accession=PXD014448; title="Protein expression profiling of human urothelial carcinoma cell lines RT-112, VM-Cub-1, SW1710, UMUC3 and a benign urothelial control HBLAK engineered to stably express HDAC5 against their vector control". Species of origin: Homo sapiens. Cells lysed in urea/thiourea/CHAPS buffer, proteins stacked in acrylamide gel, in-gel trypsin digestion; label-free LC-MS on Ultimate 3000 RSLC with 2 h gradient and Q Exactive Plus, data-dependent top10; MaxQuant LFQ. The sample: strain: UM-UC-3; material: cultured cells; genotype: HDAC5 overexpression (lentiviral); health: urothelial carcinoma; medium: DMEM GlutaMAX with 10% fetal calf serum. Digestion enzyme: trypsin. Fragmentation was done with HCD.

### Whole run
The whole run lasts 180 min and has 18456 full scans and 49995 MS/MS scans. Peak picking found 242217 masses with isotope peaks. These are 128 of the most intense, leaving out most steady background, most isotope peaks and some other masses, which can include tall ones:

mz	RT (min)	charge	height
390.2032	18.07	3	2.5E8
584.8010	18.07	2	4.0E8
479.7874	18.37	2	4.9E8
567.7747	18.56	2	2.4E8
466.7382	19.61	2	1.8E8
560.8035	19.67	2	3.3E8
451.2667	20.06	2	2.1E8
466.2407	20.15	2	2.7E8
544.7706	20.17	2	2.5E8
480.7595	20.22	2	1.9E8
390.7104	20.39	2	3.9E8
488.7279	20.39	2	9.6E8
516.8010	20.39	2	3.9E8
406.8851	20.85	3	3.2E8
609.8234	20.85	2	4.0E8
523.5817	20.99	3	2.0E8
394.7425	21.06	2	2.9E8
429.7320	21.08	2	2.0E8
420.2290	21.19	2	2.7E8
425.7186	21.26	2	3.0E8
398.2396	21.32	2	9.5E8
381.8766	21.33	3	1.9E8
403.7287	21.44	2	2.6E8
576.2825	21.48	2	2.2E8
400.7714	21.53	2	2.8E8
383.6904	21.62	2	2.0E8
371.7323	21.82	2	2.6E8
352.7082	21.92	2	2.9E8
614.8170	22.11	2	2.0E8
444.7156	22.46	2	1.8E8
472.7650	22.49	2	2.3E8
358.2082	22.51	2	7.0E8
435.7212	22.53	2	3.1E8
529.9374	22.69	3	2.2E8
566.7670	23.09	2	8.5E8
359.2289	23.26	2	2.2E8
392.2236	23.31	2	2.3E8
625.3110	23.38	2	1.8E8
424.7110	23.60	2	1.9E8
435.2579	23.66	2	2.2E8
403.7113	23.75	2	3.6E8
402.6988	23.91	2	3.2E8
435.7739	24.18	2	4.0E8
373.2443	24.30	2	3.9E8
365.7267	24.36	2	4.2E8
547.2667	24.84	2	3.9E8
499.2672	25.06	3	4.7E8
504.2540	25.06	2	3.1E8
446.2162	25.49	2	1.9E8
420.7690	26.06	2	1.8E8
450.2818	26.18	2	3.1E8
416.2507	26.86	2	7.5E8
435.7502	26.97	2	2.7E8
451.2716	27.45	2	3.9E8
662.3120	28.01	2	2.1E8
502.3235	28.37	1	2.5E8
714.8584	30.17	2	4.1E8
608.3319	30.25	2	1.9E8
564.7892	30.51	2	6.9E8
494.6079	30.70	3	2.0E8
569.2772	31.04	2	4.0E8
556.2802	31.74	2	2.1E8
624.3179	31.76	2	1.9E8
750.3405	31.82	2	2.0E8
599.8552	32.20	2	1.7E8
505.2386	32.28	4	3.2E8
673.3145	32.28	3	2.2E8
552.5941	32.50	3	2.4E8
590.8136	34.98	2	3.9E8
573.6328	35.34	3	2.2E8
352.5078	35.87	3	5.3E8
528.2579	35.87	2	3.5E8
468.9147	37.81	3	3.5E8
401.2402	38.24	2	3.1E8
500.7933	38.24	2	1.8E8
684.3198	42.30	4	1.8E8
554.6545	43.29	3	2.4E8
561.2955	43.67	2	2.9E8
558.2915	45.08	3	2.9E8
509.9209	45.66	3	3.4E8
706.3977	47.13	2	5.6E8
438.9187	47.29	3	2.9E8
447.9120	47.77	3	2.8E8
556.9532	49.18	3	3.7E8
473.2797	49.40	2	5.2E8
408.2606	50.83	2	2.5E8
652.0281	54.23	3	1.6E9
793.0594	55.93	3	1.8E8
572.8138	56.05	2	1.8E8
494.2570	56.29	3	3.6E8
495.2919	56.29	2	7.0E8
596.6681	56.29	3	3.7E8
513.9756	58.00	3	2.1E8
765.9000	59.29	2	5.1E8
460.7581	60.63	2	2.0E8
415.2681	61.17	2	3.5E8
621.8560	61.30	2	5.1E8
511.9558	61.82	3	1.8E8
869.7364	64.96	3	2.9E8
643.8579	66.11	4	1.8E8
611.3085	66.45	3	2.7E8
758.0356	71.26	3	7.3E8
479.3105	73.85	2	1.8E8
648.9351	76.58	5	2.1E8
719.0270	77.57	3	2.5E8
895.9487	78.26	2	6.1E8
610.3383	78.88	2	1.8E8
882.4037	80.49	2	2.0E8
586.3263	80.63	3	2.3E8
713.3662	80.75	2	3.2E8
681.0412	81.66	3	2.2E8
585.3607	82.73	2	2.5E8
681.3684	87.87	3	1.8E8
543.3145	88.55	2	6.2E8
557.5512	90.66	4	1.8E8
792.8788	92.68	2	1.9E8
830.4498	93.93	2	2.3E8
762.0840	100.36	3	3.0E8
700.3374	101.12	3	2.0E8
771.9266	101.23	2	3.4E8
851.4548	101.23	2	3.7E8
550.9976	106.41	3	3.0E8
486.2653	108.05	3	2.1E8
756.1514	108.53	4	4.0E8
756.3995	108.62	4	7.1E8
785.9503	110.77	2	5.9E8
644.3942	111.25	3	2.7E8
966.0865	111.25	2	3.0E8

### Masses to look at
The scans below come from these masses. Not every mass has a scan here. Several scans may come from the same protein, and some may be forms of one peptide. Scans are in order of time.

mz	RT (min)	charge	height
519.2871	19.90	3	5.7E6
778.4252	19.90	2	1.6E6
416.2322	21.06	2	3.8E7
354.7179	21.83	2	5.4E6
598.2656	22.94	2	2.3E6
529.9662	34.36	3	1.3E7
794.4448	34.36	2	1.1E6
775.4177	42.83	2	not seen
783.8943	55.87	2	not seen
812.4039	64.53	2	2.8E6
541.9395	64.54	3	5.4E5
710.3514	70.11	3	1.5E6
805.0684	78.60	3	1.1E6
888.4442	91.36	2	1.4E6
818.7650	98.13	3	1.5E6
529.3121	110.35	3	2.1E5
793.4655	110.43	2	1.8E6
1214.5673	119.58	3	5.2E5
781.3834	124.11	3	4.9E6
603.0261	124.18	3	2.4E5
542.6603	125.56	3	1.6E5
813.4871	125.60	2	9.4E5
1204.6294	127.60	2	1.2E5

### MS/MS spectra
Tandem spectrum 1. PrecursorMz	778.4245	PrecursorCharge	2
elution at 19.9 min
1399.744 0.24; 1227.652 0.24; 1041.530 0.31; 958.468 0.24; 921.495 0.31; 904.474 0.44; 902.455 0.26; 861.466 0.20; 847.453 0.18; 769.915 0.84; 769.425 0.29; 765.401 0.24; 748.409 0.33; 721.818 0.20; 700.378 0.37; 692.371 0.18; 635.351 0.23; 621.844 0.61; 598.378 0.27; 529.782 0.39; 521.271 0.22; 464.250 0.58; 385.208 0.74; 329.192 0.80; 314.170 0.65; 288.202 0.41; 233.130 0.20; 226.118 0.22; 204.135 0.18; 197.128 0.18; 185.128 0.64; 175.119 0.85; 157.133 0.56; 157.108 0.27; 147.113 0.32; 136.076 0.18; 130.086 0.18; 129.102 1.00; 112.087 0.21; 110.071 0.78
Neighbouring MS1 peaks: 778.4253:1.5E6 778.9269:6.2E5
Best match: AIEALHGHELRPGR 0.99
Protein: RNA-binding protein 14 (RBM14, Q96PK6)
Assignments:
  110.071 imm(H)
  112.087 imm(R-NH3)
  157.108 y1-H2O
  157.133 a2
  175.119 y1
  185.128 b2
  314.170 b3
  329.192 y3
  385.208 b4
  521.271 y9-NH3++
  529.782 y9++
  598.378 y5
  621.844 y11++
  635.351 b6
  692.371 b7
  769.425 p-H2O++
  769.915 p-NH3++
  847.453 y7-NH3
  904.474 y8-NH3
  921.495 y8
  958.468 b9
  1041.530 y9-NH3
  1227.652 b11

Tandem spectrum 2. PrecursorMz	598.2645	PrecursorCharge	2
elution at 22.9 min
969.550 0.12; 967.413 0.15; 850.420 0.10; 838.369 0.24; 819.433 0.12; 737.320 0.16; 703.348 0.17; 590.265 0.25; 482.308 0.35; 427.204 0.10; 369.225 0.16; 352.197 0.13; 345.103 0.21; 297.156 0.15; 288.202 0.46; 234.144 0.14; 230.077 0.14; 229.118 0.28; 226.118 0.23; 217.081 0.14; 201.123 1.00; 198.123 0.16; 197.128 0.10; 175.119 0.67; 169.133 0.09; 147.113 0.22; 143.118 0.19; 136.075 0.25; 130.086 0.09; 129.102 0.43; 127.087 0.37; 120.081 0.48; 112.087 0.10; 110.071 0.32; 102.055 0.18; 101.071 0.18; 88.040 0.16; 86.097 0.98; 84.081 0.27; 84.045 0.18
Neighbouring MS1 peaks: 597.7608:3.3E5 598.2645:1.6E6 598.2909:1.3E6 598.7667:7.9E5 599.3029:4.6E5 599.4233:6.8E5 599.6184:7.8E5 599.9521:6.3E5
Best match: DLETSC[Carbamidomethyl]SDIR 0.99
Protein: Dynactin subunit 1 (DCTN1, Q14203)
Assignments:
  84.045 imm(E-H2O)
  86.097 imm(L/I)
  88.040 a1
  102.055 imm(E)
  112.087 imm(R-NH3)
  175.119 y1
  201.123 a2
  229.118 b2
  288.202 y2
  737.320 y6
  838.369 y7
  967.413 y8

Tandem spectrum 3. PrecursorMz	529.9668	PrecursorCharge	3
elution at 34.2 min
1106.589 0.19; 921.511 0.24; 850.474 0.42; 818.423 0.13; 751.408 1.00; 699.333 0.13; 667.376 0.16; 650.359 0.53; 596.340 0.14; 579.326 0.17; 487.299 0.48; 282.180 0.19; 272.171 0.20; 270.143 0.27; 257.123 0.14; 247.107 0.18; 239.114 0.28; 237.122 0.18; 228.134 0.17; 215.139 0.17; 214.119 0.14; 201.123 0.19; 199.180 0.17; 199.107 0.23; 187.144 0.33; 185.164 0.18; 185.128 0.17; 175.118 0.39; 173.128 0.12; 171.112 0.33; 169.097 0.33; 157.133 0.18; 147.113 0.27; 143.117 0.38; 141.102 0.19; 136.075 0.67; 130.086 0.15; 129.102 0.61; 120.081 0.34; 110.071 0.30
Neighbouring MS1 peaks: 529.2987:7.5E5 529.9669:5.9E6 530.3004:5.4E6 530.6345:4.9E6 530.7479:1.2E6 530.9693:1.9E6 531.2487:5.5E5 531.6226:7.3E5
Best match: TPALVNAAVTYSKPR 0.99
Protein: ATP synthase F(0) complex subunit g, mitochondrial (ATP5MG, O75964)
Assignments:
  136.075 imm(Y)
  141.102 int. PA-CO
  157.133 int. AL-CO
  169.097 int. PA
  171.112 a2
  173.128 int. VT-CO
  175.118 y1
  185.128 int. AL
  199.107 b2
  201.123 int. VT
  214.119 int. VN
  257.123 int. NAA
  270.143 b3
  272.171 y2
  282.180 int. PAL
  487.299 y4
  596.340 b6
  650.359 y5
  667.376 b7
  751.408 y6
  850.474 y7
  921.511 y8
  1106.589 y10

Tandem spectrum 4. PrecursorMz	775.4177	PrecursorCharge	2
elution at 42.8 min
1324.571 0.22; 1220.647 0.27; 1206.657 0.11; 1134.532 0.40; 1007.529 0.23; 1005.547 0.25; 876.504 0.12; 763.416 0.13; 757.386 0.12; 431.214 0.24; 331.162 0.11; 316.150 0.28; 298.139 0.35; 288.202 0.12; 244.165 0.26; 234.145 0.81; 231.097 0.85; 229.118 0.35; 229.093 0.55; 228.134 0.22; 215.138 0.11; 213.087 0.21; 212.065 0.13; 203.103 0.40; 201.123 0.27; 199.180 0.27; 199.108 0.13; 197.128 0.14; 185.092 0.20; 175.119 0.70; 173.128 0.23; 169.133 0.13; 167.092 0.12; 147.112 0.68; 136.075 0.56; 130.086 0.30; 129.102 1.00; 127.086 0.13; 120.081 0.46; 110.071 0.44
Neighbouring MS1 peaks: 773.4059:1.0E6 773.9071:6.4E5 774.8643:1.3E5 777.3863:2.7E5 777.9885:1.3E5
Best match: TEISDKITSELVSK 0.99
Protein: Cytoskeleton-associated protein 5 (CKAP5, Q14008)
Assignments:
  129.102 y1-H2O
  130.086 y1-NH3
  147.112 y1
  203.103 a2
  213.087 b2-H2O
  231.097 b2
  234.145 y2
  298.139 int. ISD-H2O
  316.150 int. ISD
  331.162 int. SDK
  431.214 b4
  763.416 y7
  876.504 y8
  1206.657 y11

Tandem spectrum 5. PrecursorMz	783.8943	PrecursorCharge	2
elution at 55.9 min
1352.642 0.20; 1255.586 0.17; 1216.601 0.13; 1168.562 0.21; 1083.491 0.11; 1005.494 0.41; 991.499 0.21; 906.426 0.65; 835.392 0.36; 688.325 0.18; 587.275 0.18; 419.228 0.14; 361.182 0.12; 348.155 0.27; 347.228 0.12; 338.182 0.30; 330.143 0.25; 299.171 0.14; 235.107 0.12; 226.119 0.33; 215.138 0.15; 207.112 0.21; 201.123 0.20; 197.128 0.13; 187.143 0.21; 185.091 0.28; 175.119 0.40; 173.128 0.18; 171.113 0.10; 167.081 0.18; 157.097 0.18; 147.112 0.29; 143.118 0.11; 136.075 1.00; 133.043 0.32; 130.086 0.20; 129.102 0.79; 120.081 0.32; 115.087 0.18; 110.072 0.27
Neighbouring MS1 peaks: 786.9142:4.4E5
Best match: ITPSYVAFTPEGER 0.99
Protein: Endoplasmic reticulum chaperone BiP (HSPA5, P11021)
Assignments:
  120.081 imm(F)
  136.075 imm(Y)
  143.118 int. VA-CO
  157.097 int. PS-CO
  167.081 int. PS-H2O
  171.113 int. VA
  175.119 y1
  185.091 int. PS
  187.143 a2
  197.128 b2-H2O
  215.138 b2
  330.143 int. PSY-H2O
  348.155 int. PSY
  361.182 y3
  419.228 int. VAFT
  587.275 y5
  688.325 y6
  835.392 y7
  906.426 y8
  1005.494 y9
  1168.562 y10
  1255.586 y11
  1352.642 y12

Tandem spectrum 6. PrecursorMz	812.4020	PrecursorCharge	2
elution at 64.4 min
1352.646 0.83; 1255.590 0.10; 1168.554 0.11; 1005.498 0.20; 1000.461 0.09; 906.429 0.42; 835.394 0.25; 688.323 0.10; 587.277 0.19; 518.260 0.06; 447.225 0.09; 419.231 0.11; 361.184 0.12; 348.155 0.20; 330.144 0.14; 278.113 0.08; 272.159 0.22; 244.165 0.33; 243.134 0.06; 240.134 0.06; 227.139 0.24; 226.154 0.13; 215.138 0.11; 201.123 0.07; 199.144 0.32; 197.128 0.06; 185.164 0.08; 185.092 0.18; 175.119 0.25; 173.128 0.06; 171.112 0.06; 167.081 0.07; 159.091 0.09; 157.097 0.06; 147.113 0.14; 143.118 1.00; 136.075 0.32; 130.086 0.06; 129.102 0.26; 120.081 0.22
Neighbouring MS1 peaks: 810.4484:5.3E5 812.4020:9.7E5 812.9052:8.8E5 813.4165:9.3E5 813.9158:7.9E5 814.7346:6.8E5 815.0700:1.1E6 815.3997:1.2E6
Relative to scan 5, the neutral mass is about 57.02 Da heavier. The peaks in common include that scan's y5, y6, y7, y8, y9, y10, y11 and y12. Moved by the same mass: scan 5's b2 to 272.159.
Best match: [Carbamidomethyl]-ITPSYVAFTPEGER 0.85
Protein: Endoplasmic reticulum chaperone BiP (HSPA5, P11021)
Assignments:
  120.081 imm(F)
  136.075 imm(Y)
  143.118 a1
  157.097 int. PS-CO
  167.081 int. PS-H2O
  171.112 b1
  175.119 y1
  185.092 int. PS
  244.165 a2
  272.159 b2
  330.144 int. PSY-H2O
  348.155 int. PSY
  361.184 y3
  419.231 int. VAFT
  447.225 int. PSYV
  518.260 int. PSYVA
  587.277 y5
  688.323 y6
  835.394 y7
  906.429 y8
  1005.498 y9
  1168.554 y10
  1255.590 y11
  1352.646 y12

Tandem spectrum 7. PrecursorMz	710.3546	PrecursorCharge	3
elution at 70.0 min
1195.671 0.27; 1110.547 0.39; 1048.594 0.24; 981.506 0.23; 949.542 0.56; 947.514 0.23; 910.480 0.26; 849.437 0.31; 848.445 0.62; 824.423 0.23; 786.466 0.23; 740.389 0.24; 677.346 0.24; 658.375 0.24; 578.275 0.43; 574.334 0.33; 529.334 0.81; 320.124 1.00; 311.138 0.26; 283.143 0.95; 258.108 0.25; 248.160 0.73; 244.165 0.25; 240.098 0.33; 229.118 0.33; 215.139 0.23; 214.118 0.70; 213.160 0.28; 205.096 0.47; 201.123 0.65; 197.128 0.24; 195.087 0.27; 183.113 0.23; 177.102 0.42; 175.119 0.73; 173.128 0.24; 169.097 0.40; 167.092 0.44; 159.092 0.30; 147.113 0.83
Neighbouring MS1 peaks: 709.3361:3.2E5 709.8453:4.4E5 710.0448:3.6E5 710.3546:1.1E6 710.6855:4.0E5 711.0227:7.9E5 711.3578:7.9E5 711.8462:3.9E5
Best match: FGDLDEQEFVYKEPAITK 0.99
Protein: Dedicator of cytokinesis protein 7 (DOCK7, Q96N67) (or a close relative)
Assignments:
  147.113 y1
  177.102 a2
  205.096 b2
  248.160 y2
  320.124 b3
  529.334 y5
  658.375 y6
  786.466 y7
  949.542 y8
  1048.594 y9
  1195.671 y10

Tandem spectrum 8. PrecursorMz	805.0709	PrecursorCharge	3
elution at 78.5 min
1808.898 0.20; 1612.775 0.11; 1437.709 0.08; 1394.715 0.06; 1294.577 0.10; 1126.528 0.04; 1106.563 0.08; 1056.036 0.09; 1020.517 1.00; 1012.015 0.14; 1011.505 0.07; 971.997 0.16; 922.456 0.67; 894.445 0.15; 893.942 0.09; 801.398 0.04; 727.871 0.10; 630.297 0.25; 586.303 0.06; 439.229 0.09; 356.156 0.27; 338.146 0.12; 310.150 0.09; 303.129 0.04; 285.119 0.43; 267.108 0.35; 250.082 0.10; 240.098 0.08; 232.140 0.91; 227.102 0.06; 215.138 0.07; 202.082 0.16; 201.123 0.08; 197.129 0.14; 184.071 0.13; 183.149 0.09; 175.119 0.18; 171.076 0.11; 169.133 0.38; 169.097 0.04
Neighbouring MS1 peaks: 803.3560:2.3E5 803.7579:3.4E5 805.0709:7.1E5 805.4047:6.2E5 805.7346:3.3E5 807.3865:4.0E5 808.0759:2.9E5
Best match: [Carbamidomethyl]-GSTAPVGGGAFPTIVEREPWDGR 0.75
Protein: Protein disulfide-isomerase A6 (PDIA6, Q15084), if the peptide is right
Assignments:
  169.097 int. AP
  169.133 int. PV-CO
  175.119 y1
  184.071 b2-H2O
  197.129 int. PV
  202.082 b2
  215.138 int. TI
  227.102 int. EP
  232.140 y2
  285.119 b3-H2O
  303.129 b3
  356.156 b4-H2O
  439.229 int. PVGGGA
  630.297 y5
  727.871 y12++
  801.398 y13++
  893.942 y16++
  894.445 y16++ iso1
  922.456 y17++
  971.997 y18++
  1011.505 y19-H2O++
  1012.015 y19-H2O++ iso1
  1020.517 y19++
  1056.036 y20++
  1106.563 y21++
  1126.528 y9-NH3
  1437.709 y12-NH3

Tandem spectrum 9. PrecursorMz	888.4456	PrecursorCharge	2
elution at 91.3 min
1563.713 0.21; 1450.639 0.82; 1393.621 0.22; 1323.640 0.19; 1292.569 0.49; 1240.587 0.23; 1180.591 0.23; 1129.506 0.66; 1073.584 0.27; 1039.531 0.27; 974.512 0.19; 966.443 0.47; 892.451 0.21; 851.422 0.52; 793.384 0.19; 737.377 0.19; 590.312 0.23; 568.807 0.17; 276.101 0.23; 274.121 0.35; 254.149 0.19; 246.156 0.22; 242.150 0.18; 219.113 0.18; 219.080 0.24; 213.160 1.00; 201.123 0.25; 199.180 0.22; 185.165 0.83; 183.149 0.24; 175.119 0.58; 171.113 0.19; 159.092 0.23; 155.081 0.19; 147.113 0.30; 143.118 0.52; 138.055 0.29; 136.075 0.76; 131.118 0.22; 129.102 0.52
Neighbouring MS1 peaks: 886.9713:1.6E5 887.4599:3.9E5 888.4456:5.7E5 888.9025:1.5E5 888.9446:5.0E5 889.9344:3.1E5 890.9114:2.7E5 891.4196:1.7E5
Best match: VLIGTYYDNFC[Carbamidomethyl]AIAR 0.99
Protein: Histone-lysine N-methyltransferase EZH2 (EZH2, Q15910)
Assignments:
  136.075 imm(Y)
  143.118 int. IG-CO
  171.113 int. IG
  175.119 y1
  185.165 a2
  213.160 b2
  246.156 y2
  590.312 y5
  737.377 y6
  851.422 y7
  966.443 y8
  1129.506 y9
  1292.569 y10
  1393.621 y11
  1450.639 y12
  1563.713 y13

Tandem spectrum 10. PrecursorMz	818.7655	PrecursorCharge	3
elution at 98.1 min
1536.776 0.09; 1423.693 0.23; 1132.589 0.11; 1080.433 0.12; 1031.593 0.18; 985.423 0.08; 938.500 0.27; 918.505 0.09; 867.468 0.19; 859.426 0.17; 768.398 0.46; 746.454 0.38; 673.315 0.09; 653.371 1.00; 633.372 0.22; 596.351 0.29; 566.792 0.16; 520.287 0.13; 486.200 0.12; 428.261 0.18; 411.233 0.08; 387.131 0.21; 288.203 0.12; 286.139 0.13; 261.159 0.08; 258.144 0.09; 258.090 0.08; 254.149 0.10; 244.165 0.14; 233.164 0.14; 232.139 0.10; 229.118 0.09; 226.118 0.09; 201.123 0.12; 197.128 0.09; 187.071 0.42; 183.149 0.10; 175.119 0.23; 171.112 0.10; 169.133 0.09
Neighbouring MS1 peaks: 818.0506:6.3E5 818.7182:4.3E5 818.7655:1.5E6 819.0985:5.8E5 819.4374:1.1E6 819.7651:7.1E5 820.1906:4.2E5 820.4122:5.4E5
Best match: DAVPATLHLLPC[Carbamidomethyl]EVAVDGPAPVGR 0.99
Protein: Ribonuclease H2 subunit C (RNASEH2C, Q8TDP1)
Assignments:
  169.133 int. VP-CO
  171.112 int. AV
  175.119 y1
  187.071 b2
  197.128 int. VP
  201.123 int. EV-CO
  226.118 int. GPA
  229.118 int. EV
  232.139 y2
  254.149 int. PVG
  258.090 int. PC[Carbamidomethyl]
  258.144 a3
  286.139 b3
  387.131 int. PC[Carbamidomethyl]E
  411.233 y4-NH3
  428.261 y4
  486.200 int. PC[Carbamidomethyl]EV
  520.287 int. PATLH
  596.351 y6
  633.372 int. PATLHL
  653.371 y7
  768.398 y8
  867.468 y9
  918.505 b9
  938.500 y10
  1031.593 b10
  1423.693 y14
  1536.776 y15

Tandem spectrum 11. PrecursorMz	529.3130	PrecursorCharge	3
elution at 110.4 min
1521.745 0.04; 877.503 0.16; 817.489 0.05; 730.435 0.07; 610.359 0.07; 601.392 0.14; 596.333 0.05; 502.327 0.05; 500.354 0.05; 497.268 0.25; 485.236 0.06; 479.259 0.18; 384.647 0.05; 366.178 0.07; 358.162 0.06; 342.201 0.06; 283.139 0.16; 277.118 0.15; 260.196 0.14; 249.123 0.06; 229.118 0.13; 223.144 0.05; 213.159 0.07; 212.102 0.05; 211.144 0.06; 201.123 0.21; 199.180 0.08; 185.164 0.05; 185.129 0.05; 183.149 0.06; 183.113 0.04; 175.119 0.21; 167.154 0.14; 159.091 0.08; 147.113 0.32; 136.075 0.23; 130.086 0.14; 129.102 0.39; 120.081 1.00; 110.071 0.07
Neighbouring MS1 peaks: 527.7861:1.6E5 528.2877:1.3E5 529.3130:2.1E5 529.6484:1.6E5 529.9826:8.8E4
Best match: IPGGATLVFEVELLK 0.99
Protein: Peptidyl-prolyl cis-trans isomerase FKBP2 (FKBP2, P26885)
Assignments:
  120.081 imm(F)
  129.102 y1-H2O
  130.086 y1-NH3
  147.113 y1
  183.149 a2
  185.164 int. LV-CO
  201.123 int. EV-CO
  211.144 b2
  212.102 int. PGG
  213.159 int. LV
  229.118 int. EV
  249.123 int. FE-CO
  260.196 y2
  277.118 int. FE
  283.139 int. PGGA
  342.201 int. VEL
  358.162 int. EVE
  479.259 b6-H2O
  497.268 b6
  502.327 y4
  601.392 y5
  610.359 b7
  730.435 y6
  877.503 y7

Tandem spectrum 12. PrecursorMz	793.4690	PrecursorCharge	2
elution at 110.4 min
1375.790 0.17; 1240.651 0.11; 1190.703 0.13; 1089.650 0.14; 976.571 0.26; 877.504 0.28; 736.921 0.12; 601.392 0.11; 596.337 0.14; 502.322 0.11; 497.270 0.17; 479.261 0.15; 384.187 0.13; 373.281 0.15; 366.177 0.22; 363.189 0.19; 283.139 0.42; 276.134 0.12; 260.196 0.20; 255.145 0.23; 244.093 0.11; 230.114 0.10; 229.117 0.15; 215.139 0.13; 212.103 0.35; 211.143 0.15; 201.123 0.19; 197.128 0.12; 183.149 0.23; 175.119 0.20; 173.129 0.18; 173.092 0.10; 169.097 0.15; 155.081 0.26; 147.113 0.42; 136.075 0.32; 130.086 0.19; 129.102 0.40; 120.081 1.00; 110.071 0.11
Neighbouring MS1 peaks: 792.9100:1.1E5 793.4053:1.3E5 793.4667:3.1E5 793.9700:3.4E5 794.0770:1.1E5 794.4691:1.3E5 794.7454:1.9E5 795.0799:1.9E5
The same neutral mass as scan 11, in a different charge state and at about the same time. Shared peaks include that scan's b2, b6, y1, y2, y4, y5 and y7.
Best match: IPGGATLVFEVELLK 0.90
Protein: Peptidyl-prolyl cis-trans isomerase FKBP2 (FKBP2, P26885)
Assignments:
  120.081 imm(F)
  129.102 y1-H2O
  130.086 y1-NH3
  147.113 y1
  155.081 int. PG
  173.092 int. AT
  183.149 a2
  197.128 int. TL-H2O
  201.123 int. EV-CO
  211.143 b2
  212.103 int. PGG
  215.139 int. TL
  229.117 int. EV
  230.114 int. GAT
  260.196 y2
  283.139 int. PGGA
  373.281 y3
  384.187 int. PGGAT
  479.261 b6-H2O
  497.270 b6
  502.322 y4
  601.392 y5
  736.921 y14++
  877.504 y7
  976.571 y8
  1089.650 y9
  1190.703 y10
  1375.790 y13

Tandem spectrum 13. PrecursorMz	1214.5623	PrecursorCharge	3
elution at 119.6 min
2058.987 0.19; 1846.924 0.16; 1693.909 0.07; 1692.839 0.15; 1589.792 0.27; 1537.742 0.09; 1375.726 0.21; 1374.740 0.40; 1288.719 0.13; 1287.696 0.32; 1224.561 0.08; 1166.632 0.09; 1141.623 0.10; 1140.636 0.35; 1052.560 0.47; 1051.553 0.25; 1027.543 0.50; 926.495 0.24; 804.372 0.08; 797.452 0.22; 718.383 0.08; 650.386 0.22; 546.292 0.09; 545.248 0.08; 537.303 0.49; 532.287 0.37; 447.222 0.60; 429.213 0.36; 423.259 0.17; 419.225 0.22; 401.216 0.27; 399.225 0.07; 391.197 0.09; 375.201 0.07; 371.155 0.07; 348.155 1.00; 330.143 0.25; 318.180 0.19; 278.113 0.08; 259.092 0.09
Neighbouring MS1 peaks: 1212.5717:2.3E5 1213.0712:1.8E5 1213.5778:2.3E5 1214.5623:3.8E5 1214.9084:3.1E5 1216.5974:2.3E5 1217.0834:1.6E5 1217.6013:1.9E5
Best match: unknown

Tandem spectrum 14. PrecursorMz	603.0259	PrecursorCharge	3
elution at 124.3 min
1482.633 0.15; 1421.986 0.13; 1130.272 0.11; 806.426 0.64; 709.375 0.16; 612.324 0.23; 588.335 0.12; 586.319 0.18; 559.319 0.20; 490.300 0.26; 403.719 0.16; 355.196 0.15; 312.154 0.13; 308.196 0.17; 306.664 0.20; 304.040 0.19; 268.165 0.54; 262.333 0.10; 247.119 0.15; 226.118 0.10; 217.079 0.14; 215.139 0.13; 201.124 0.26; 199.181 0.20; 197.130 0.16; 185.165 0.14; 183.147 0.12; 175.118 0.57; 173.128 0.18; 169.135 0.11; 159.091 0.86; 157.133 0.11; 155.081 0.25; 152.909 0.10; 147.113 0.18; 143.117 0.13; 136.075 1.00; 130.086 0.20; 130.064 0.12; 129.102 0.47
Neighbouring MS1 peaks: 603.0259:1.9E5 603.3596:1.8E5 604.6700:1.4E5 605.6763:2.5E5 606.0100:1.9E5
Best match: GPLIPPLLSLPPPPWGR 0.90
Protein: Proline-rich protein 3 (PRR3, P79522)
Assignments:
  155.081 b2
  159.091 imm(W)
  175.118 y1
  268.165 b3
  306.664 y5++
  308.196 int. IPP
  355.196 y6++
  403.719 y7++
  612.324 y5
  709.375 y6
  806.426 y7

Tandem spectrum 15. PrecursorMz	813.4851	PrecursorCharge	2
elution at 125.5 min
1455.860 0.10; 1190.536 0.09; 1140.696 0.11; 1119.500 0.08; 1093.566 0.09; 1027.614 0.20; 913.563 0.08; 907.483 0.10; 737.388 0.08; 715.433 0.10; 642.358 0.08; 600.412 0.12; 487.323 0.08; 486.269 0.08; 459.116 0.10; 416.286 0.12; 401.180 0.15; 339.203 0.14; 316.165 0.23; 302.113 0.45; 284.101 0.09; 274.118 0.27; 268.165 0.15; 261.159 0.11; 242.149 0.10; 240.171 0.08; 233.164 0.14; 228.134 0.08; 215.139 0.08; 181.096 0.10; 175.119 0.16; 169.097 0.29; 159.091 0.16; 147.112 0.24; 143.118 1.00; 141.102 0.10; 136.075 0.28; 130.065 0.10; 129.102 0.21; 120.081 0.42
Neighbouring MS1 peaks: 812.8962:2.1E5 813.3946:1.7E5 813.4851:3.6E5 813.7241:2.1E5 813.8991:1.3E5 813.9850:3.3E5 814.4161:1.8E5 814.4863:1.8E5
Best match: [Carbamidomethyl]-IPAFLNVVDIAGLVK 0.85
Protein: Obg-like ATPase 1 (OLA1, Q9NTK5)
Assignments:
  120.081 imm(F)
  129.102 y1-H2O
  141.102 int. PA-CO
  143.118 a1
  147.112 y1
  169.097 int. PA
  228.134 int. LN
  233.164 int. FL-CO
  240.171 a2
  242.149 int. IAG
  261.159 int. FL
  268.165 b2
  316.165 int. PAF
  339.203 b3
  416.286 y4
  486.269 b4
  487.323 y5
  600.412 y6
  642.358 int. PAFLNV
  715.433 y7
  913.563 y9
  1027.614 y10
  1140.696 y11
  1455.860 y14

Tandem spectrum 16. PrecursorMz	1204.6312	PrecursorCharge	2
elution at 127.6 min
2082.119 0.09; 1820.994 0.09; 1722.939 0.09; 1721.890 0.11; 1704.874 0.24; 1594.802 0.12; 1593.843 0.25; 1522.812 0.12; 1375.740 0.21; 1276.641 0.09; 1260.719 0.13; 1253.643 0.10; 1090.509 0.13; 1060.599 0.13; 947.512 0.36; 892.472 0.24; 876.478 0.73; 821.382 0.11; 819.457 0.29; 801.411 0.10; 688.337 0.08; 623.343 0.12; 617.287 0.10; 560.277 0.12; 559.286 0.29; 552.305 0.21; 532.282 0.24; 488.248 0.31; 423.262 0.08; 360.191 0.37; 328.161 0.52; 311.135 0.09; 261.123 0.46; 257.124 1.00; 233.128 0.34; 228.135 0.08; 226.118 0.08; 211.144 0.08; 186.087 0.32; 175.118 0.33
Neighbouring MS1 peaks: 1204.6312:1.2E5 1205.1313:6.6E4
Best match: [Carbamidomethyl]-AGAAPYVQAFDSLLAGPVAEYLK 0.65
Protein: Adenylyl cyclase-associated protein 1 (CAP1, Q01518), if the peptide is right
Assignments:
  186.087 b2
  226.118 int. AGP
  228.135 int. VQ
  233.128 int. PY-CO
  257.124 b3
  261.123 int. PY
  328.161 b4
  360.191 int. PYV
  423.262 y3
  488.248 int. PYVQ
  552.305 y4
  559.286 int. PYVQA
  623.343 y5
  819.457 y7
  876.478 y8
  947.512 y9
  1060.599 y10
  1260.719 y12
  1375.740 y13
  1522.812 y14
  1593.843 y15
  1704.874 y16-NH3
  1721.890 y16
  1820.994 y17

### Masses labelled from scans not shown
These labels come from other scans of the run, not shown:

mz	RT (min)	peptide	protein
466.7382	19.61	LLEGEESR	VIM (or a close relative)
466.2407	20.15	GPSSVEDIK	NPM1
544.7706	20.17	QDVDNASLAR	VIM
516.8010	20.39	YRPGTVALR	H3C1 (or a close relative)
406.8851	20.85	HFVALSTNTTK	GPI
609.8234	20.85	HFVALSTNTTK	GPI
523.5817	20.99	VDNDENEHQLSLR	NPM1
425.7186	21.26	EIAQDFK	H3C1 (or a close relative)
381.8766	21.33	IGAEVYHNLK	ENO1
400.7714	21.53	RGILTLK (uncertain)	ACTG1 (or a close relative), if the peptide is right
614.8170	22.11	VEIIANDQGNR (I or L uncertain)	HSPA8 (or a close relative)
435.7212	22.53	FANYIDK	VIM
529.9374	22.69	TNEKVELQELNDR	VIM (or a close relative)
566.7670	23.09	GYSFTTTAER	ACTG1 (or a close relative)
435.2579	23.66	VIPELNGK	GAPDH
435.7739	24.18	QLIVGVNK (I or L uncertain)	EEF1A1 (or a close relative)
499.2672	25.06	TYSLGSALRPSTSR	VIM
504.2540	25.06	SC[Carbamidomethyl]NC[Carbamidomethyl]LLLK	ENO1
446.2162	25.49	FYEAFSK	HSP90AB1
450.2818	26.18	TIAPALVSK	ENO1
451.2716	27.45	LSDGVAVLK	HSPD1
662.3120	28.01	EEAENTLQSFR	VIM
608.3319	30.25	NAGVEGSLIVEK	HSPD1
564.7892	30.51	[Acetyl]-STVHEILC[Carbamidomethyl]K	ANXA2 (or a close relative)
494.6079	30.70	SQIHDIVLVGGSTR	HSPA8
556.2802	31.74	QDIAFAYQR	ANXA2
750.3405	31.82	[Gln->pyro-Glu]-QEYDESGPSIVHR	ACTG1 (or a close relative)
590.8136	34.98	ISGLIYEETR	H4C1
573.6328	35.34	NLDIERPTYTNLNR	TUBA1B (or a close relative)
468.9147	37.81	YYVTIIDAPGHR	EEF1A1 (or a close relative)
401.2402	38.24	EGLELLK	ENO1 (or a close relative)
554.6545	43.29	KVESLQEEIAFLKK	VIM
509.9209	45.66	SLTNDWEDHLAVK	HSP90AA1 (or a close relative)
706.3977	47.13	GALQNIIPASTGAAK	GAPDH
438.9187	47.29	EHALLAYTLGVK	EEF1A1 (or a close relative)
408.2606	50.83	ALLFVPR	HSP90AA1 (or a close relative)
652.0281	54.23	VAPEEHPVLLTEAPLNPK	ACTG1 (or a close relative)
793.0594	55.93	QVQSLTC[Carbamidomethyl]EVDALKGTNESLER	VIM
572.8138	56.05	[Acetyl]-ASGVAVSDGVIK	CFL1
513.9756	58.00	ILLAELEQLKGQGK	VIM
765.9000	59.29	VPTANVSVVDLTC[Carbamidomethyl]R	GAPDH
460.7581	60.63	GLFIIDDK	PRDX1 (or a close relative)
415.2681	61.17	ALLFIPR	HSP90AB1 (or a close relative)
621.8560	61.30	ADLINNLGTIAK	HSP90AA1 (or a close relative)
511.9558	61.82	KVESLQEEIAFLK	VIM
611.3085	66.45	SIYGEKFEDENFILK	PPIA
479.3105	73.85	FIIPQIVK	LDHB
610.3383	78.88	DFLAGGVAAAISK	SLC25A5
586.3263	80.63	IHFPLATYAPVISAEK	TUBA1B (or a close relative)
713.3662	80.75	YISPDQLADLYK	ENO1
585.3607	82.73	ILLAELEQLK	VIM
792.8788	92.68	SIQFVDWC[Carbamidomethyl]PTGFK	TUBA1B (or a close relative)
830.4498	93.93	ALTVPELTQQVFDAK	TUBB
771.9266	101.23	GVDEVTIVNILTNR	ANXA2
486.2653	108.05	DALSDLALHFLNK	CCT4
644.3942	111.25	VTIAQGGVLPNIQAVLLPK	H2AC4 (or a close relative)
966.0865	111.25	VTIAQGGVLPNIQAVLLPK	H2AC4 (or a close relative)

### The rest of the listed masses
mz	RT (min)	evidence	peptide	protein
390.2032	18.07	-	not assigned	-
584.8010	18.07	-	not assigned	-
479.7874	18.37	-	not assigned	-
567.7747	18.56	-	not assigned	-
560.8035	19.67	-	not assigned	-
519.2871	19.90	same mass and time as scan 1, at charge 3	AIEALHGHELRPGR	RBM14
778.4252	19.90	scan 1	AIEALHGHELRPGR	RBM14
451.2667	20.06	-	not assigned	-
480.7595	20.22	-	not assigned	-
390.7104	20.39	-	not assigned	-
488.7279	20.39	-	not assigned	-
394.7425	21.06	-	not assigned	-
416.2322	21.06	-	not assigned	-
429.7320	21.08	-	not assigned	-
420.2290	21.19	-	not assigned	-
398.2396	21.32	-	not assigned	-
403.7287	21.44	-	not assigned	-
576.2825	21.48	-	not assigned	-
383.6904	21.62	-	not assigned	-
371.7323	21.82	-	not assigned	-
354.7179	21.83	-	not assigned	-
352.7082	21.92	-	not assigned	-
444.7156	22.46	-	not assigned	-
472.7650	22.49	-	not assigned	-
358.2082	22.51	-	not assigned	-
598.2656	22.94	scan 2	DLETSC[Carbamidomethyl]SDIR	DCTN1
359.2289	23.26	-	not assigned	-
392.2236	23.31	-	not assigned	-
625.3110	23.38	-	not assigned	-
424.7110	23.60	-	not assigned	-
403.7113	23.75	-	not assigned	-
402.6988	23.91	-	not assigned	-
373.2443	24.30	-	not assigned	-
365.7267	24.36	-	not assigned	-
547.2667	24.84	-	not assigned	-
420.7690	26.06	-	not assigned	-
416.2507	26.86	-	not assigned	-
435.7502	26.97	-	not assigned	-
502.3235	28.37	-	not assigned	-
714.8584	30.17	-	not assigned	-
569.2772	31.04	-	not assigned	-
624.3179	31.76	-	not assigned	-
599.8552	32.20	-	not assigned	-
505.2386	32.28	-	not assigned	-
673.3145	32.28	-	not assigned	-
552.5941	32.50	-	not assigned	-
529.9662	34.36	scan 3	TPALVNAAVTYSKPR	ATP5MG
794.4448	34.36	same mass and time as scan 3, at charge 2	TPALVNAAVTYSKPR	ATP5MG
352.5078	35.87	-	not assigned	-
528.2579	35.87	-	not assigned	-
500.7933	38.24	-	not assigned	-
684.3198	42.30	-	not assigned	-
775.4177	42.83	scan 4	TEISDKITSELVSK	CKAP5
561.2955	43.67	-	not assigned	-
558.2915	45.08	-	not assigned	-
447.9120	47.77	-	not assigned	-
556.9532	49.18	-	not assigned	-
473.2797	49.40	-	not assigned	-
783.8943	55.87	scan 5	ITPSYVAFTPEGER	HSPA5
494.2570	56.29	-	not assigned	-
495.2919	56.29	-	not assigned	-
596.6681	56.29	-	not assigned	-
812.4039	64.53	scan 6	[Carbamidomethyl]-ITPSYVAFTPEGER	HSPA5
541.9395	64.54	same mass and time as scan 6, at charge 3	[Carbamidomethyl]-ITPSYVAFTPEGER	HSPA5
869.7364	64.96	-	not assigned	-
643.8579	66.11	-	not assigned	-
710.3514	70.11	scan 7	FGDLDEQEFVYKEPAITK	DOCK7 (or a close relative)
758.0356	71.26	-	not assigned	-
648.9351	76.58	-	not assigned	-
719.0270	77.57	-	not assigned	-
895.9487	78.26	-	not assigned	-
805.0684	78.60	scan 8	[Carbamidomethyl]-GSTAPVGGGAFPTIVEREPWDGR (uncertain)	PDIA6, if the peptide is right
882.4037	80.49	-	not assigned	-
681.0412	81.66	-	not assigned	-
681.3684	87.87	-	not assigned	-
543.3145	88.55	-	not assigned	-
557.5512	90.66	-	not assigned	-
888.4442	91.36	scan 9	VLIGTYYDNFC[Carbamidomethyl]AIAR	EZH2
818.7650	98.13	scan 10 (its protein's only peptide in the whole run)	DAVPATLHLLPC[Carbamidomethyl]EVAVDGPAPVGR	RNASEH2C (rests on one peptide)
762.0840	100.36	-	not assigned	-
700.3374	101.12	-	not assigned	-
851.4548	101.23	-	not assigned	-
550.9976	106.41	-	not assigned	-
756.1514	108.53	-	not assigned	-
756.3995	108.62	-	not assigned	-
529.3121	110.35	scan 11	IPGGATLVFEVELLK	FKBP2
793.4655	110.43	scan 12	IPGGATLVFEVELLK	FKBP2
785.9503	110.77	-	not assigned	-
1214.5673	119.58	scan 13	not assigned	-
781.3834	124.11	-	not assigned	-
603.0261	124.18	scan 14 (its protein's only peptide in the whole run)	GPLIPPLLSLPPPPWGR	PRR3 (rests on one peptide)
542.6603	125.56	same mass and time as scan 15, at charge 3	[Carbamidomethyl]-IPAFLNVVDIAGLVK	OLA1
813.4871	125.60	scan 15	[Carbamidomethyl]-IPAFLNVVDIAGLVK	OLA1
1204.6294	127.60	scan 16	[Carbamidomethyl]-AGAAPYVQAFDSLLAGPVAEYLK (uncertain)	CAP1, if the peptide is right